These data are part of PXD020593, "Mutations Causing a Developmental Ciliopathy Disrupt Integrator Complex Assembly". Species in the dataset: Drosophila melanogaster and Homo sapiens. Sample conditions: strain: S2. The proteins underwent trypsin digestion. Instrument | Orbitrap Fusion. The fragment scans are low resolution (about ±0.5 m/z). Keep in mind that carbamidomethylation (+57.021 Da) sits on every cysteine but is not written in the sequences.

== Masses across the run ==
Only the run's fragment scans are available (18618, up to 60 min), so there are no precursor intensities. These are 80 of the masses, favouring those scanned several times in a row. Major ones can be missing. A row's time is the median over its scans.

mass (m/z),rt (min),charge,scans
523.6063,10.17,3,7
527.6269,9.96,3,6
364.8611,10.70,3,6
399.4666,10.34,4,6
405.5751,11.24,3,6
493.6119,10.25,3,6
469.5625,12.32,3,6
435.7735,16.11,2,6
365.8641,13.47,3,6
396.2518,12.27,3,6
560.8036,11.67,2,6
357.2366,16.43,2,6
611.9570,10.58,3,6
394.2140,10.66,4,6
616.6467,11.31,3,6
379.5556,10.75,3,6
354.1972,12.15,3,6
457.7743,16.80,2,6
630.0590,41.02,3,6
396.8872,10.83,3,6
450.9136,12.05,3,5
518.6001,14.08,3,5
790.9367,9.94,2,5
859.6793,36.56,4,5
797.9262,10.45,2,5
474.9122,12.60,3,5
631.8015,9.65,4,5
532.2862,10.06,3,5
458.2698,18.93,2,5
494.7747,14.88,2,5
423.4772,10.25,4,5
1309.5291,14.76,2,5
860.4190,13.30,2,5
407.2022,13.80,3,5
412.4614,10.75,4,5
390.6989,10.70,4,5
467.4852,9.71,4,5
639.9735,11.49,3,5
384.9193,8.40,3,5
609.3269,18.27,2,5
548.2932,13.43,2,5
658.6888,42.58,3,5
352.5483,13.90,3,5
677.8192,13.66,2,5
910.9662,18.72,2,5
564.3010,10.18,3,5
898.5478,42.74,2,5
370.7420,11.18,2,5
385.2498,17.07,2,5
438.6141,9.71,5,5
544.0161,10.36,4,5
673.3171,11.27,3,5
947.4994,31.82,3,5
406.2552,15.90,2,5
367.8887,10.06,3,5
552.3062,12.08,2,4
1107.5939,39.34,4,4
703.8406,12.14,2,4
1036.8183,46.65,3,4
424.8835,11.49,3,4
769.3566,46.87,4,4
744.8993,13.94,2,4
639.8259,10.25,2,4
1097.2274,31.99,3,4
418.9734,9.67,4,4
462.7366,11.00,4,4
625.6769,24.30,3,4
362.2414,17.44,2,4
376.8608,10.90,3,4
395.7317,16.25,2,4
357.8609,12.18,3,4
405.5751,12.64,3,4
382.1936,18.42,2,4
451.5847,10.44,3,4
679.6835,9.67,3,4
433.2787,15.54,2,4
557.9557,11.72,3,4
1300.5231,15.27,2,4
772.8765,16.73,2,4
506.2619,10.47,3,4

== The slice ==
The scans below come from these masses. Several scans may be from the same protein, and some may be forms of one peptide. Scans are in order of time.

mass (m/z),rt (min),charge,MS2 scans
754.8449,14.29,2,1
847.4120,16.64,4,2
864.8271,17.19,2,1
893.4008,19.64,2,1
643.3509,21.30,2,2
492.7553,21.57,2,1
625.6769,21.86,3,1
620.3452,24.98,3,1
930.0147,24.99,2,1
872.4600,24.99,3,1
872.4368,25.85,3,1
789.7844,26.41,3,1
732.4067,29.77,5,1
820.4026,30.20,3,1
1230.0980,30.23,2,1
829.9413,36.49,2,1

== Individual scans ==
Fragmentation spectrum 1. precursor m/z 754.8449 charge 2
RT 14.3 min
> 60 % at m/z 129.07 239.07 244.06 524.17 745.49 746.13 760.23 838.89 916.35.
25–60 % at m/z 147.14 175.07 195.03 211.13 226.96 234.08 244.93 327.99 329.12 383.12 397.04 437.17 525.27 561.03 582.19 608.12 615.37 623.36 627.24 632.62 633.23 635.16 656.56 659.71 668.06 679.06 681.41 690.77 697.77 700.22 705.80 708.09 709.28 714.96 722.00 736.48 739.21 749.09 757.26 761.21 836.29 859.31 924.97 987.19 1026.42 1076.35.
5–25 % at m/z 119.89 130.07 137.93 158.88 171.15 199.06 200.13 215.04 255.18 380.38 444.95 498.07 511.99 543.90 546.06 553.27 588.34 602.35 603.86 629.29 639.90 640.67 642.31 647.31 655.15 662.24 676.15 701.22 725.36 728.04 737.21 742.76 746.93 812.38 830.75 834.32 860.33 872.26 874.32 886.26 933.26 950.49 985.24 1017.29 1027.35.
Marked peaks:
- 175.07: y1+
- 226.96: b2-H2O+
- 327.99: b3-H2O+
- 437.17: y3+
- 524.17: y4+
- 525.27: y4+ isotope
- 582.19: y10++
- 623.36: y5+
- 632.62: y11++
- 745.49: prec-H2O++
- 749.09: b7+
- 760.23: y6+
- 761.21: y6+ isotope
- 859.31: y7+
- 860.33: y7+ isotope
- 886.26: b8+
- 916.35: y8+
- 985.24: b9+
- 1076.35: y9+
Interpretation: EDTSCGVHVSVYR
Chance of being right: 99%

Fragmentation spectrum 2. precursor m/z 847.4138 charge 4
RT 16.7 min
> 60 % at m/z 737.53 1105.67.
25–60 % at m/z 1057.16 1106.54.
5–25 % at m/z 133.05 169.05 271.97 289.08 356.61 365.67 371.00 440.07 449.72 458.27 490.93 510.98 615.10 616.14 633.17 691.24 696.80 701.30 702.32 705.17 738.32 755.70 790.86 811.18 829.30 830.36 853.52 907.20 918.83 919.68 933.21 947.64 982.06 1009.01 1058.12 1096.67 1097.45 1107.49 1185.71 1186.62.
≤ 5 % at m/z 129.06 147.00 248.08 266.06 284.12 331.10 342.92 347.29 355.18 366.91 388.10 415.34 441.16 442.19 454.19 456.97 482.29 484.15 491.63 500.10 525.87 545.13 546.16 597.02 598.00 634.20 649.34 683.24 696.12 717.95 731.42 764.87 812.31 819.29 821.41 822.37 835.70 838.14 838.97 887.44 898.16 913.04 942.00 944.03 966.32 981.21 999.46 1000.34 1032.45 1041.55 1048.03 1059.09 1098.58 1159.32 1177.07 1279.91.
Marked peaks:
- 129.06: y1-H2O+
- 147.00: y1+
- 248.08: y2+
- 271.97: b2-NH3+
- 289.08: b2+
- 365.67: b7++
- 371.00: b3-NH3+
- 388.10: b3+
- 615.10: b6-H2O+
- 633.17: b6+
- 634.20: b6+ isotope
- 701.30: y7+
- 702.32: y7+ isotope
- 705.17: y19+++
- 737.53: y20+++
- 790.86: y21+++
- 829.30: b8+
- 830.36: b8+ isotope
- 887.44: y16++
- 918.83: y25+++
- 944.03: y17++
- 1057.16: y19++
- 1105.67: y20++
- 1185.71: y21++
Interpretation: QCVSASPVSTCPPELMNHPEAQHKPGTVVTK
Chance of being right: 98%

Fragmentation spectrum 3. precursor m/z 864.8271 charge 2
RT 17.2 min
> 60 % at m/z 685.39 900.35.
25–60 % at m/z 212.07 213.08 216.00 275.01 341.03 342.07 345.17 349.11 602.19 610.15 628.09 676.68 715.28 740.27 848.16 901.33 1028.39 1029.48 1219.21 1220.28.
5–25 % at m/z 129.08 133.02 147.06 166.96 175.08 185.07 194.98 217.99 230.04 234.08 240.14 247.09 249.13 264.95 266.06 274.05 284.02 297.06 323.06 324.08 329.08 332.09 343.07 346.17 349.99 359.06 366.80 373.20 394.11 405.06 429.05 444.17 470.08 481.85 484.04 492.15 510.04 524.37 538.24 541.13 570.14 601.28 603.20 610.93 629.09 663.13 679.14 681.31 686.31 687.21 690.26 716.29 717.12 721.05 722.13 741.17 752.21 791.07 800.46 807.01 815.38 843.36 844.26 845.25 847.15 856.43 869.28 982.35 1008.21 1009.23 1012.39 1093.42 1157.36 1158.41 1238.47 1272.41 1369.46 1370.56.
Marked peaks:
- 147.06: y1+
- 216.00: y2-H2O+
- 234.08: y2+
- 264.95: a2+
- 275.01: b2-H2O+
- 332.09: b3-H2O+
- 394.11: y3+
- 492.15: b4-H2O+
- 510.04: b4+
- 541.13: y4+
- 610.15: y10++
- 628.09: y5+
- 629.09: y5+ isotope
- 690.26: y11++
- 721.05: b6+
- 791.07: y6+
- 848.16: y7+
- 1008.21: y8+
- 1009.23: y8+ isotope
- 1219.21: y10+
- 1220.28: y10+ isotope
Interpretation: EYGCPNCGYSFCSK
Chance of being right: 99%

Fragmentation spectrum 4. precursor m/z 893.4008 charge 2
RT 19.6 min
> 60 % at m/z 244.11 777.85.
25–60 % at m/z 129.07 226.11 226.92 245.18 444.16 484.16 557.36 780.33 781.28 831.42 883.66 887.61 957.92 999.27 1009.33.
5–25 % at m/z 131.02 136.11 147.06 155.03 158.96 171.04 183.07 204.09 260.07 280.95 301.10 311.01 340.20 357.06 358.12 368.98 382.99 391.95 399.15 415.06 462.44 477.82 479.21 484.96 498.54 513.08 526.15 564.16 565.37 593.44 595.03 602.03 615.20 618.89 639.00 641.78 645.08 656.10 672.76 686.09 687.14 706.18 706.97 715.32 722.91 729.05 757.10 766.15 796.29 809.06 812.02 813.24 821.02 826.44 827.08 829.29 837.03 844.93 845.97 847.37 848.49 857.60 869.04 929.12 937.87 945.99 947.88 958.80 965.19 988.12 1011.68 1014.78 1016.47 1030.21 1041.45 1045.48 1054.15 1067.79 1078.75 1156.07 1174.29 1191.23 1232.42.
Marked peaks:
- 129.07: y1-H2O+
- 147.06: y1+
- 204.09: a2+
- 226.11: y2-H2O+
- 244.11: y2+
- 340.20: y3-NH3+
- 357.06: y3+
- 368.98: b3+
- 444.16: y4+
- 484.16: b4+
- 557.36: y5+
- 757.10: b7+
- 777.85: y14++
- 999.27: b9+
Interpretation: ACHDSGEELDDISLPK
Chance of being right: 99%

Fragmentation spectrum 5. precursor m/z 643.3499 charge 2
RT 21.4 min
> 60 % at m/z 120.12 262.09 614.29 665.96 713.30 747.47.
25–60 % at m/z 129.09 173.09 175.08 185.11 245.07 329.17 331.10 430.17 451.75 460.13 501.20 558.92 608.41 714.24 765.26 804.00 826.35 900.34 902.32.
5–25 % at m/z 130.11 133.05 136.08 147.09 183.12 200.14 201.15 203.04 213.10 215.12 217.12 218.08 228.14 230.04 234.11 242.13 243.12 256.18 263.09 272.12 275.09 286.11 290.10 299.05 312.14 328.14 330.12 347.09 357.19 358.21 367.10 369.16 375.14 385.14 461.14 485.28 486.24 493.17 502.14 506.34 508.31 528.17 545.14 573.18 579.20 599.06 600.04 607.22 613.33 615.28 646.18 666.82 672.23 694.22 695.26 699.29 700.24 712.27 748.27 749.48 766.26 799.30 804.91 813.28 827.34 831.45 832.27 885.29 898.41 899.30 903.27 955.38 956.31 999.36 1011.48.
Marked peaks:
- 175.08: y1+
- 312.14: y3-NH3+
- 329.17: y3+
- 331.10: b3+
- 357.19: y7++
- 430.17: y4+
- 460.13: b4+
- 501.20: y5+
- 502.14: y5+ isotope
- 573.18: b5+
- 614.29: y6+
- 615.28: y6+ isotope
- 672.23: b6+
- 713.30: y7+
- 714.24: y7+ isotope
- 826.35: y8+
- 827.34: y8+ isotope
Interpretation: LGCEIVIATPGR
Chance of being right: 99%

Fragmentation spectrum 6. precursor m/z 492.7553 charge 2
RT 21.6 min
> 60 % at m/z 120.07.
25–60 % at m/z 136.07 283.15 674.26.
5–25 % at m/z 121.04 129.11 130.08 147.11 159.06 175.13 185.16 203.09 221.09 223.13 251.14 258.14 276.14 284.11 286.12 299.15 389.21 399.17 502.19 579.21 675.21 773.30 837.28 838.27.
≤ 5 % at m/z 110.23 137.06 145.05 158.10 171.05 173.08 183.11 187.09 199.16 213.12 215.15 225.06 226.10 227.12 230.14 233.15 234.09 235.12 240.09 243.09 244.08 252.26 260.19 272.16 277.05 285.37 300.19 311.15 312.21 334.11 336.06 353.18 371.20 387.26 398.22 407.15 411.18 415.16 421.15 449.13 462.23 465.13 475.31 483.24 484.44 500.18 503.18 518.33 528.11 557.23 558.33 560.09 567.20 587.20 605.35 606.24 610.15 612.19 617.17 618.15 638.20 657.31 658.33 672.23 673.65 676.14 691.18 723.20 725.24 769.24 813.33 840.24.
Marked peaks:
- 129.11: y1-H2O+
- 136.07: imm(Y)
- 147.11: y1+
- 258.14: y2-H2O+
- 276.14: y2+
- 283.15: a2+
- 311.15: b2+
- 389.21: y3+
- 465.13: b4-H2O+
- 483.24: b4+
- 502.19: y4+
- 503.18: y4+ isotope
- 617.17: y5+
- 618.15: y5+ isotope
- 674.26: y6+
- 675.21: y6+ isotope
- 837.28: y7+
Interpretation: FYGDLLEK
Chance of being right: 99%

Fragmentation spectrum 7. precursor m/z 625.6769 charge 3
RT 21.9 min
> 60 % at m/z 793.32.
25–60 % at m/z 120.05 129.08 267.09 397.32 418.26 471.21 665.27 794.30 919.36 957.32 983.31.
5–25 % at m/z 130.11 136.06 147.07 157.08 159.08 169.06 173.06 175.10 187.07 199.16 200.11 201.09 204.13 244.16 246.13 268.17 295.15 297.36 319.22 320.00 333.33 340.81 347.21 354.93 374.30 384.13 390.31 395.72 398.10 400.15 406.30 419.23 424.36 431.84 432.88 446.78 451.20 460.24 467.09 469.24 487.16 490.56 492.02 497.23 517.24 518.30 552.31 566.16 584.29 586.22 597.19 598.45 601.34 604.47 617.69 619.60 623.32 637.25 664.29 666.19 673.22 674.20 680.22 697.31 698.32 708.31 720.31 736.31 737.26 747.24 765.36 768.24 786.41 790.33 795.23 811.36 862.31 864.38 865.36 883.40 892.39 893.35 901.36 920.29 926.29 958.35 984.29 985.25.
Marked peaks:
- 120.05: imm(F)
- 147.07: y1+
- 246.13: y2+
- 347.21: y3+
- 384.13: b3+
- 397.32: b8++
- 400.15: y4-H2O+
- 406.30: y7++
- 418.26: y4+
- 419.23: y4+ isotope
- 446.78: b9++
- 469.24: a4+
- 497.23: b4+
- 517.24: y5+
- 518.30: y5+ isotope
- 619.60: prec-H2O+++
- 664.29: y6+
- 665.27: b6+
- 666.19: b6+ isotope
- 708.31: a7+
- 736.31: b7+
- 737.26: b7+ isotope
- 765.36: a8+ or b15++
- 793.32: b8+
- 794.30: b8+ isotope
- 811.36: y7+
- 892.39: b9+
- 926.29: y8+
- 983.31: y9+
- 984.29: y9+ isotope
Interpretation: LNRLPAAGVGDM[Oxidation]FVATVK
Chance of being right: 99%

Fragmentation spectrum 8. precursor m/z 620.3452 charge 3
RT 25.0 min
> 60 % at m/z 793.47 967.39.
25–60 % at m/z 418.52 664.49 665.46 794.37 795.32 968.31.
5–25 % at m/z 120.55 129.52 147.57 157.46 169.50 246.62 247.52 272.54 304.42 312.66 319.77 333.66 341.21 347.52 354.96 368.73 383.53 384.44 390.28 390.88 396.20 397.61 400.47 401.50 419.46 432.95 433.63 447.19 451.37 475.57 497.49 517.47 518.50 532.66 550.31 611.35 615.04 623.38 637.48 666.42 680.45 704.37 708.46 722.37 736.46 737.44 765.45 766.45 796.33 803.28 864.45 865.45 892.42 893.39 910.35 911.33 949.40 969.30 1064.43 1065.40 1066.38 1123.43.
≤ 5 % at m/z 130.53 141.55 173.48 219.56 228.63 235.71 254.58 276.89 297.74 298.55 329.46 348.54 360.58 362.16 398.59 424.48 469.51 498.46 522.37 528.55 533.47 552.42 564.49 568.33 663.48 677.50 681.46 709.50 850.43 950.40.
Relative to scan 7, the neutral mass is about 16.00 Da lighter. Recurring here: that scan's b7+, b8+, b8++, b9++, y3+, y4+, y5+ and y6+. Shifted by that mass: that scan's y8+ to 910.35, y9+ to 967.39.
Marked peaks:
- 347.52: y3+
- 384.44: b3+
- 397.61: b8++
- 418.52: y4+
- 419.46: y4+ isotope
- 447.19: b9++
- 497.49: b4+
- 498.46: b4+ isotope
- 517.47: y5+
- 518.50: y5+ isotope
- 664.49: y6+
- 665.46: b6+
- 666.42: b6+ isotope
- 708.46: a7+
- 736.46: b7+
- 737.44: b7+ isotope
- 765.45: a8+
- 793.47: b8+
- 794.37: b8+ isotope
- 892.42: b9+ or y8-H2O+
- 910.35: y8+
- 911.33: y8+ isotope
- 967.39: y9+
- 968.31: y9+ isotope
Interpretation: LNRLPAAGVGDMFVATVK
Chance of being right: 99%

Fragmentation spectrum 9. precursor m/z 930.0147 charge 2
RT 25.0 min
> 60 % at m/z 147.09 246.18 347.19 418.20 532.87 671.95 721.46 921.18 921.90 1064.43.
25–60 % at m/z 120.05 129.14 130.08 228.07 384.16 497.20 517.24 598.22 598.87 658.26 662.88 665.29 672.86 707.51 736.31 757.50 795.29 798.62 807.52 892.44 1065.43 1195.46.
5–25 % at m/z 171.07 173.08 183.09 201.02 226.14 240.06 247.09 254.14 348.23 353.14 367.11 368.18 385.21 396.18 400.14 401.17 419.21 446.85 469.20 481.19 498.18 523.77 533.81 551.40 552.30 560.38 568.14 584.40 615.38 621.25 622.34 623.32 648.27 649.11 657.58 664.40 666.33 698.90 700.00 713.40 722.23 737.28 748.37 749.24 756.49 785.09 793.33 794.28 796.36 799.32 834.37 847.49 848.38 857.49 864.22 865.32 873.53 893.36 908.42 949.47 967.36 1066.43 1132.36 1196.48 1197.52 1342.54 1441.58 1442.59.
The same neutral mass as scan 8, at another charge and at about the same time. Recurring here: that scan's b6+, b7+, b8+, y3+, y4+, y5+, y6+ and y9+.
Marked peaks:
- 120.05: imm(F)
- 129.14: y1-H2O+
- 147.09: y1+
- 228.07: b2+
- 246.18: y2+
- 347.19: y3+
- 367.11: b3-NH3+
- 384.16: b3+
- 385.21: b3+ isotope
- 400.14: y4-H2O+
- 418.20: y4+
- 419.21: y4+ isotope
- 469.20: a4+
- 497.20: b4+
- 498.18: b4+ isotope
- 517.24: y5+
- 532.87: b11++
- 598.22: y12++ or b12++
- 648.27: b6-NH3+
- 664.40: y6+
- 665.29: b6+
- 666.33: b6+ isotope
- 671.95: b13++
- 721.46: b14++
- 736.31: b7+
- 737.28: b7+ isotope
- 793.33: b8+
- 794.28: b8+ isotope
- 795.29: y7+
- 796.36: y7+ isotope
- 807.52: b16++ or y16-H2O++
- 873.53: y17++
- 892.44: b9+
- 893.36: b9+ isotope
- 921.18: prec-H2O++
- 921.90: prec-NH3++
- 949.47: b10+
- 967.36: y9+
- 1064.43: b11+
- 1065.43: b11+ isotope
- 1195.46: b12+
- 1196.48: b12+ isotope
- 1342.54: b13+
- 1441.58: b14+
Interpretation: LNRLPAAGVGDMFVATVK
Chance of being right: 99%

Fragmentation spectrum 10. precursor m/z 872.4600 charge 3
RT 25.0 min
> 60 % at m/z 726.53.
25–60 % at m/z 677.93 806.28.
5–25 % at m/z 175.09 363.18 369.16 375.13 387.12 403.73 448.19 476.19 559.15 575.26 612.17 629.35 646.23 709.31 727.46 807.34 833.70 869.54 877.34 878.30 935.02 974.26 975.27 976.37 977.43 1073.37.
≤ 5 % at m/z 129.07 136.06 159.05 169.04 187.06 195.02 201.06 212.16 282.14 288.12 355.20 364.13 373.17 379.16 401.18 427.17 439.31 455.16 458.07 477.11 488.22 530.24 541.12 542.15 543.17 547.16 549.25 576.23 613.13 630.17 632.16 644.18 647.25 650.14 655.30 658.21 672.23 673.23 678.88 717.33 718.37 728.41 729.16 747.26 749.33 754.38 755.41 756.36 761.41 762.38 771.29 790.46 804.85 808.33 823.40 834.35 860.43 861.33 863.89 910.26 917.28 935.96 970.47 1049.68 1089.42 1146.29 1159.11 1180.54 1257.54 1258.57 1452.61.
Marked peaks:
- 159.05: a2+
- 169.04: b2-H2O+
- 175.09: y1+
- 187.06: b2+
- 403.73: y7++
- 575.26: b6+
- 576.23: b6+ isotope
- 612.17: y5+
- 629.35: y12++
- 658.21: b7-H2O+
- 677.93: y13++
- 709.31: y6+
- 726.53: y14++
- 747.26: b8+
- 790.46: y16++
- 806.28: y7+
- 807.34: y7+ isotope
- 869.54: y18++
- 877.34: y8+
- 935.02: y19++
- 970.47: y20++
- 976.37: y9+
- 977.43: y9+ isotope
- 1089.42: y10+
- 1257.54: y12+
Interpretation: VSISMGTAMASGAPPPAIVAPPPKPDR
Chance of being right: 99%

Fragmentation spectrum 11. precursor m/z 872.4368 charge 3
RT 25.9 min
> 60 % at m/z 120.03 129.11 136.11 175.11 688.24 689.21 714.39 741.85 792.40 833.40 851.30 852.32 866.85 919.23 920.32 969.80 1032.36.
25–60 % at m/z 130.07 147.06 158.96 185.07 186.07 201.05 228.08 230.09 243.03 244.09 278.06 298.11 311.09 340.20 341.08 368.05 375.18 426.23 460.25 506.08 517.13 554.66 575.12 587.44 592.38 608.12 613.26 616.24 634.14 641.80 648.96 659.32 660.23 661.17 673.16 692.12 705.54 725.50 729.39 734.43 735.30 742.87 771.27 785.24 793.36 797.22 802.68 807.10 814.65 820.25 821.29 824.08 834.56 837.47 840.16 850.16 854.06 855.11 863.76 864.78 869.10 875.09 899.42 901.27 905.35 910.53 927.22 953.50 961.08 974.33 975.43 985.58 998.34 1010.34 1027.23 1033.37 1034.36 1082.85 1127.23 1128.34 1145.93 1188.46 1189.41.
Marked peaks:
- 120.03: imm(F)
- 147.06: y1+
- 244.09: a2+
- 278.06: y2+
- 426.23: b7++
- 575.12: b5+
- 688.24: b6+
- 714.39: b12++
- 792.40: b14++
- 820.25: y7+
- 851.30: b7+
- 901.27: y8-H2O+
- 919.23: y8+
- 998.34: b8+
- 1032.36: y9+
- 1033.37: y9+ isotope
- 1188.46: y11+
Interpretation: RDGVFIYFEDNAGVIVNNKGEMK
Chance of being right: 99%

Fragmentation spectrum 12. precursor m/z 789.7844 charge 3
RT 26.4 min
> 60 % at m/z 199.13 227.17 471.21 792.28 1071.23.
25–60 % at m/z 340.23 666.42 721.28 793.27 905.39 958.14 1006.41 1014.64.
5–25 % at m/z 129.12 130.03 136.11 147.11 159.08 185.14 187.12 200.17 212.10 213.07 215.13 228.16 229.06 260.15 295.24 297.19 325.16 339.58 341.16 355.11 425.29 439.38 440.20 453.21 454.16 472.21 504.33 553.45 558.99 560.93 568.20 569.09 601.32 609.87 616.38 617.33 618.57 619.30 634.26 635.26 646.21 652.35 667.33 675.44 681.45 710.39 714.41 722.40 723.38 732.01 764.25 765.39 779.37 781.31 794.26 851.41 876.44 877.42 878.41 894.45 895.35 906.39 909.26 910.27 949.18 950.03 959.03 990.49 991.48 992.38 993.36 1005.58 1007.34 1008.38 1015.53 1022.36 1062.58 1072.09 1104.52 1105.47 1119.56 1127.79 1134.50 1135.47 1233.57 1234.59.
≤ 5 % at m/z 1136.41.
Marked peaks:
- 136.11: imm(Y)
- 147.11: y1+
- 199.13: a2+
- 227.17: b2+
- 260.15: y2+
- 340.23: b3+
- 425.29: a4+
- 454.16: y4-NH3+
- 471.21: y4+
- 472.21: y4+ isotope
- 634.26: y5+
- 635.26: y5+ isotope
- 666.42: b6+
- 667.33: b6+ isotope
- 681.45: b12++
- 721.28: y6+
- 722.40: y6+ isotope
- 732.01: b13++
- 792.28: y7+
- 793.27: y7+ isotope
- 851.41: y15++
- 876.44: b8+
- 877.42: b8+ isotope
- 905.39: y8+
- 906.39: y8+ isotope
- 949.18: b17++
- 958.14: y17++
- 990.49: b9+
- 991.48: b9+ isotope
- 1005.58: y18-H2O++
- 1006.41: y9+
- 1007.34: y9+ isotope
- 1014.64: y18++
- 1071.23: y19++
- 1104.52: b10+
- 1127.79: y20++
- 1134.50: y10+
- 1233.57: b11+
- 1234.59: b11+ isotope
Interpretation: LLLLGRPLNNEQTIASYPNIK
Chance of being right: 99%

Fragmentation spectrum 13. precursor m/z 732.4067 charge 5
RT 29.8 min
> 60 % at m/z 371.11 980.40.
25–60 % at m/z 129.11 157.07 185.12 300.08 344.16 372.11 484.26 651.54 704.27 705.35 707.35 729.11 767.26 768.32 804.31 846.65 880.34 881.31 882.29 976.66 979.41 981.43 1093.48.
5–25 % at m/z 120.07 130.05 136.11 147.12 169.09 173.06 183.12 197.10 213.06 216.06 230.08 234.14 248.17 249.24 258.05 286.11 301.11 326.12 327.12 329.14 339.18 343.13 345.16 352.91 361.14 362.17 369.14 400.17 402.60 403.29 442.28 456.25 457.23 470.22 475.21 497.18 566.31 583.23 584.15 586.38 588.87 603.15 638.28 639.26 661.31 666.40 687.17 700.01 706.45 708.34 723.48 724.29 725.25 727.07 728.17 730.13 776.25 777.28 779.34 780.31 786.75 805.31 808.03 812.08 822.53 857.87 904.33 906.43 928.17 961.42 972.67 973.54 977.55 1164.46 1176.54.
Marked peaks:
- 120.07: imm(F)
- 129.11: y1-H2O+
- 136.11: imm(Y)
- 147.12: y1+
- 213.06: b2-NH3+
- 230.08: b2+
- 248.17: y2+
- 361.14: y3+
- 651.54: y17+++
- 704.27: y6+
- 705.35: y6+ isotope
- 729.11: prec-H2O^5
- 928.17: y16++
- 976.66: y17++
- 980.40: y8+
- 981.43: y8+ isotope
- 1176.54: y10+
Interpretation: QTAITNLIEHPTQMKPPNEPLKPVYLPVFLTK
Chance of being right: 98%

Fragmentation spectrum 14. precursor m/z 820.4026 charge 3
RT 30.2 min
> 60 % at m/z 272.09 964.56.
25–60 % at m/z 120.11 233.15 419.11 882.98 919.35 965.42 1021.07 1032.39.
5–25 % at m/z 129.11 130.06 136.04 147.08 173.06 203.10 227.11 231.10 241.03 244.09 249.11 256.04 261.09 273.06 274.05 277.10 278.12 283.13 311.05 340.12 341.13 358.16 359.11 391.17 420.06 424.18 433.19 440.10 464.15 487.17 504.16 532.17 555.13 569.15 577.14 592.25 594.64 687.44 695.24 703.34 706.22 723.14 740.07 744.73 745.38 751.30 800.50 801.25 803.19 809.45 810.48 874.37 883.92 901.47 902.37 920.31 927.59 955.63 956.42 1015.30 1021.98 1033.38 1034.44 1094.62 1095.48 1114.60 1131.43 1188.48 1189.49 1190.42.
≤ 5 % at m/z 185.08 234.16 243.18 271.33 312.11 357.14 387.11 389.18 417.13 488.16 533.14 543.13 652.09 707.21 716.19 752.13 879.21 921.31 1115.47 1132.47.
Relative to scan 11, this peptide measures about 156.10 Da lighter. Shared peaks include that scan's y1+, y2+, y8+, y9+ and y11+. Shifted by that mass: scan 11's b5+ to 419.11 (b4+ here), b6+ to 532.17 (b5+ here), b7+ to 695.24 (b6+ here).
Marked peaks:
- 120.11: imm(F)
- 129.11: y1-H2O+
- 136.04: imm(Y)
- 147.08: y1+
- 173.06: b2+
- 244.09: a3+
- 261.09: y2-NH3+
- 272.09: b3+
- 278.12: y2+
- 389.18: y3-H2O+
- 419.11: b4+
- 420.06: b4+ isotope
- 464.15: y4+
- 532.17: b5+
- 533.14: b5+ isotope
- 592.25: y5+
- 687.44: y13++
- 695.24: b6+
- 706.22: y6+
- 707.21: y6+ isotope
- 744.73: y14++
- 809.45: y15++
- 874.37: y16-NH3++ or y16-H2O++
- 882.98: y16++
- 901.47: y8-H2O+
- 919.35: y8+
- 920.31: y8+ isotope
- 955.63: y17-H2O++
- 964.56: y17++
- 1021.07: y18++
- 1032.39: y9+
- 1033.38: y9+ isotope
- 1094.62: y19++
- 1131.43: y10+
- 1132.47: y10+ isotope
- 1188.48: y11+
- 1189.49: y11+ isotope
Interpretation: DGVFIYFEDNAGVIVNNKGEMK
Chance of being right: 85%
Runners-up: DGVFLYFEDNAGVIVNNKGEMK (10%)
Mass alone cannot separate the I and L versions.

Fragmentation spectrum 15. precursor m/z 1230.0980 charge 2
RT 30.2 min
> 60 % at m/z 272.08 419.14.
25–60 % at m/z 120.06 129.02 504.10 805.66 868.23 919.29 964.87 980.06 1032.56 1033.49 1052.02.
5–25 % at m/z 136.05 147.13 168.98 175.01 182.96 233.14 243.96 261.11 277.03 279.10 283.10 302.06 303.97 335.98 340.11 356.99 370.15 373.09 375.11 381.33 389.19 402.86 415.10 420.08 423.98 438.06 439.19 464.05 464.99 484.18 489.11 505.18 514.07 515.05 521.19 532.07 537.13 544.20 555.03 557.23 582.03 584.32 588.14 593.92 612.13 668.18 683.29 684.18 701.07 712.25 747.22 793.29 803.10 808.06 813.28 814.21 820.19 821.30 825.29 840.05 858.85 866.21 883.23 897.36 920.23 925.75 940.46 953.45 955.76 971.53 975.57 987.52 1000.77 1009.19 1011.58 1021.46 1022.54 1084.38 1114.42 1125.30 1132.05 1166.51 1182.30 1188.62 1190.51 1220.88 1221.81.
Same neutral mass as scan 14, at another charge and at about the same time. The peaks in common include scan 14's b4+, b5+, y1+, y4+, y8+, y9+, y11+ and y17++.
Marked peaks:
- 120.06: imm(F)
- 129.02: y1-H2O+
- 136.05: imm(Y)
- 147.13: y1+
- 243.96: a3+
- 261.11: y2-NH3+
- 272.08: b3+
- 389.19: y3-H2O+
- 419.14: b4+
- 420.08: b4+ isotope
- 464.05: y4+
- 532.07: b5+
- 820.19: y7+
- 821.30: y7+ isotope
- 919.29: y8+
- 920.23: y8+ isotope
- 953.45: b8-H2O+
- 964.87: y17++
- 971.53: b8+
- 1032.56: y9+
- 1033.49: y9+ isotope
- 1188.62: y11+
Interpretation: DGVFIYFEDNAGVIVNNKGEMK
Chance of being right: 85%
Runners-up: DGVFLYFEDNAGVIVNNKGEMK (10%)
Mass alone cannot separate the I and L versions.

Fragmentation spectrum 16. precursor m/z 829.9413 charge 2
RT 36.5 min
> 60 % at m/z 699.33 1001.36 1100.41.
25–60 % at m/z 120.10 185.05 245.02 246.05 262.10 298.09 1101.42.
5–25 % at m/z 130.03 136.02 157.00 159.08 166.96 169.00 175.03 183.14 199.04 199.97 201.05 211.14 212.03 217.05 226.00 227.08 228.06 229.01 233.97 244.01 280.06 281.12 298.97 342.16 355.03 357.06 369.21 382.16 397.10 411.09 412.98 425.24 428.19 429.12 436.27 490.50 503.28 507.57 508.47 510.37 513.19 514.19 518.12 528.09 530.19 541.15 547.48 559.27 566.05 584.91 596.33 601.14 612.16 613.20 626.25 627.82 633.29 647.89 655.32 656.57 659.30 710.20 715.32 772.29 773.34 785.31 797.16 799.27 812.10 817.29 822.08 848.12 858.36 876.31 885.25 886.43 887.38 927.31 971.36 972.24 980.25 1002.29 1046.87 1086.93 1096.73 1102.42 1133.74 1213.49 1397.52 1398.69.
Marked peaks:
- 157.00: y1-H2O+
- 175.03: y1+
- 233.97: a2+
- 244.01: b2-H2O+
- 245.02: b2-NH3+
- 262.10: b2+
- 342.16: b3-NH3+
- 428.19: b4-H2O+
- 513.19: y4-NH3+
- 530.19: y4+
- 541.15: b5-H2O+
- 559.27: b5+
- 659.30: y5+
- 699.33: y12++
- 772.29: y6+ or b7+
- 887.38: y7+ or b8+
- 1001.36: y8+
- 1002.29: y8+ isotope
- 1100.41: y9+
- 1101.42: y9+ isotope
- 1213.49: y10+
- 1397.52: y12+
Interpretation: FNPSIVNDLEEILR
Chance of being right: 99%

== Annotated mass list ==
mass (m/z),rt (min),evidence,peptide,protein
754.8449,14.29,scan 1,EDTSCGVHVSVYR,Prp3
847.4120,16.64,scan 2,QCVSASPVSTCPPELMNHPEAQHKPGTVVTK,Probable ATP-dependent RNA helicase DDX23 (Q9VJ74)
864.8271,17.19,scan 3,EYGCPNCGYSFCSK,IP09819p (Q4QQ70)
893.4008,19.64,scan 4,ACHDSGEELDDISLPK,MBD-like
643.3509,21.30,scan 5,LGCEIVIATPGR,Probable ATP-dependent RNA helicase DDX23 (Q9VJ74)
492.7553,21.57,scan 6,FYGDLLEK,Probable ATP-dependent RNA helicase DDX23 (Q9VJ74)
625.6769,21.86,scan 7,LNRLPAAGVGDM[Oxidation]FVATVK,RpL23
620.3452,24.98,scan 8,LNRLPAAGVGDMFVATVK,RpL23
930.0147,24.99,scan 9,LNRLPAAGVGDMFVATVK,RpL23
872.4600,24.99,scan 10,VSISMGTAMASGAPPPAIVAPPPKPDR,Probable ATP-dependent RNA helicase DDX23 (Q9VJ74)
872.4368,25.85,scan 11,RDGVFIYFEDNAGVIVNNKGEMK,RpL23
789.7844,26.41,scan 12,LLLLGRPLNNEQTIASYPNIK,RE23139p1 (Q9VEC8)
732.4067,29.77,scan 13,QTAITNLIEHPTQMKPPNEPLKPVYLPVFLTK,Prp3
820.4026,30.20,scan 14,DGVFIYFEDNAGVIVNNKGEMK,RpL23
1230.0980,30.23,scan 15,DGVFIYFEDNAGVIVNNKGEMK,RpL23
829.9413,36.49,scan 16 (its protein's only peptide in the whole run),FNPSIVNDLEEILR,LD24322p (Q29R10) (rests on one peptide)

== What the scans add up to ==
- Scans 1 and 13: 2 peptides of Precursor RNA processing 3, isoform A (Prp3, Q9VW52). These scans cover residues 331-362 and 455-467 of its 598 residues.
- Scans 2, 5, 6 and 10: 4 peptides of Probable ATP-dependent RNA helicase DDX23 (Dmel\CG10333, Q9VJ74). These scans cover residues 188-214, 322-329, 520-531 and 783-813 of its 822 residues.
- Scans 7, 8, 9, 11, 14 and 15: 3 peptides of Large ribosomal subunit protein uL14 (RpL23, P48159). These scans cover residues 49-66 and 91-113 of its 140 residues.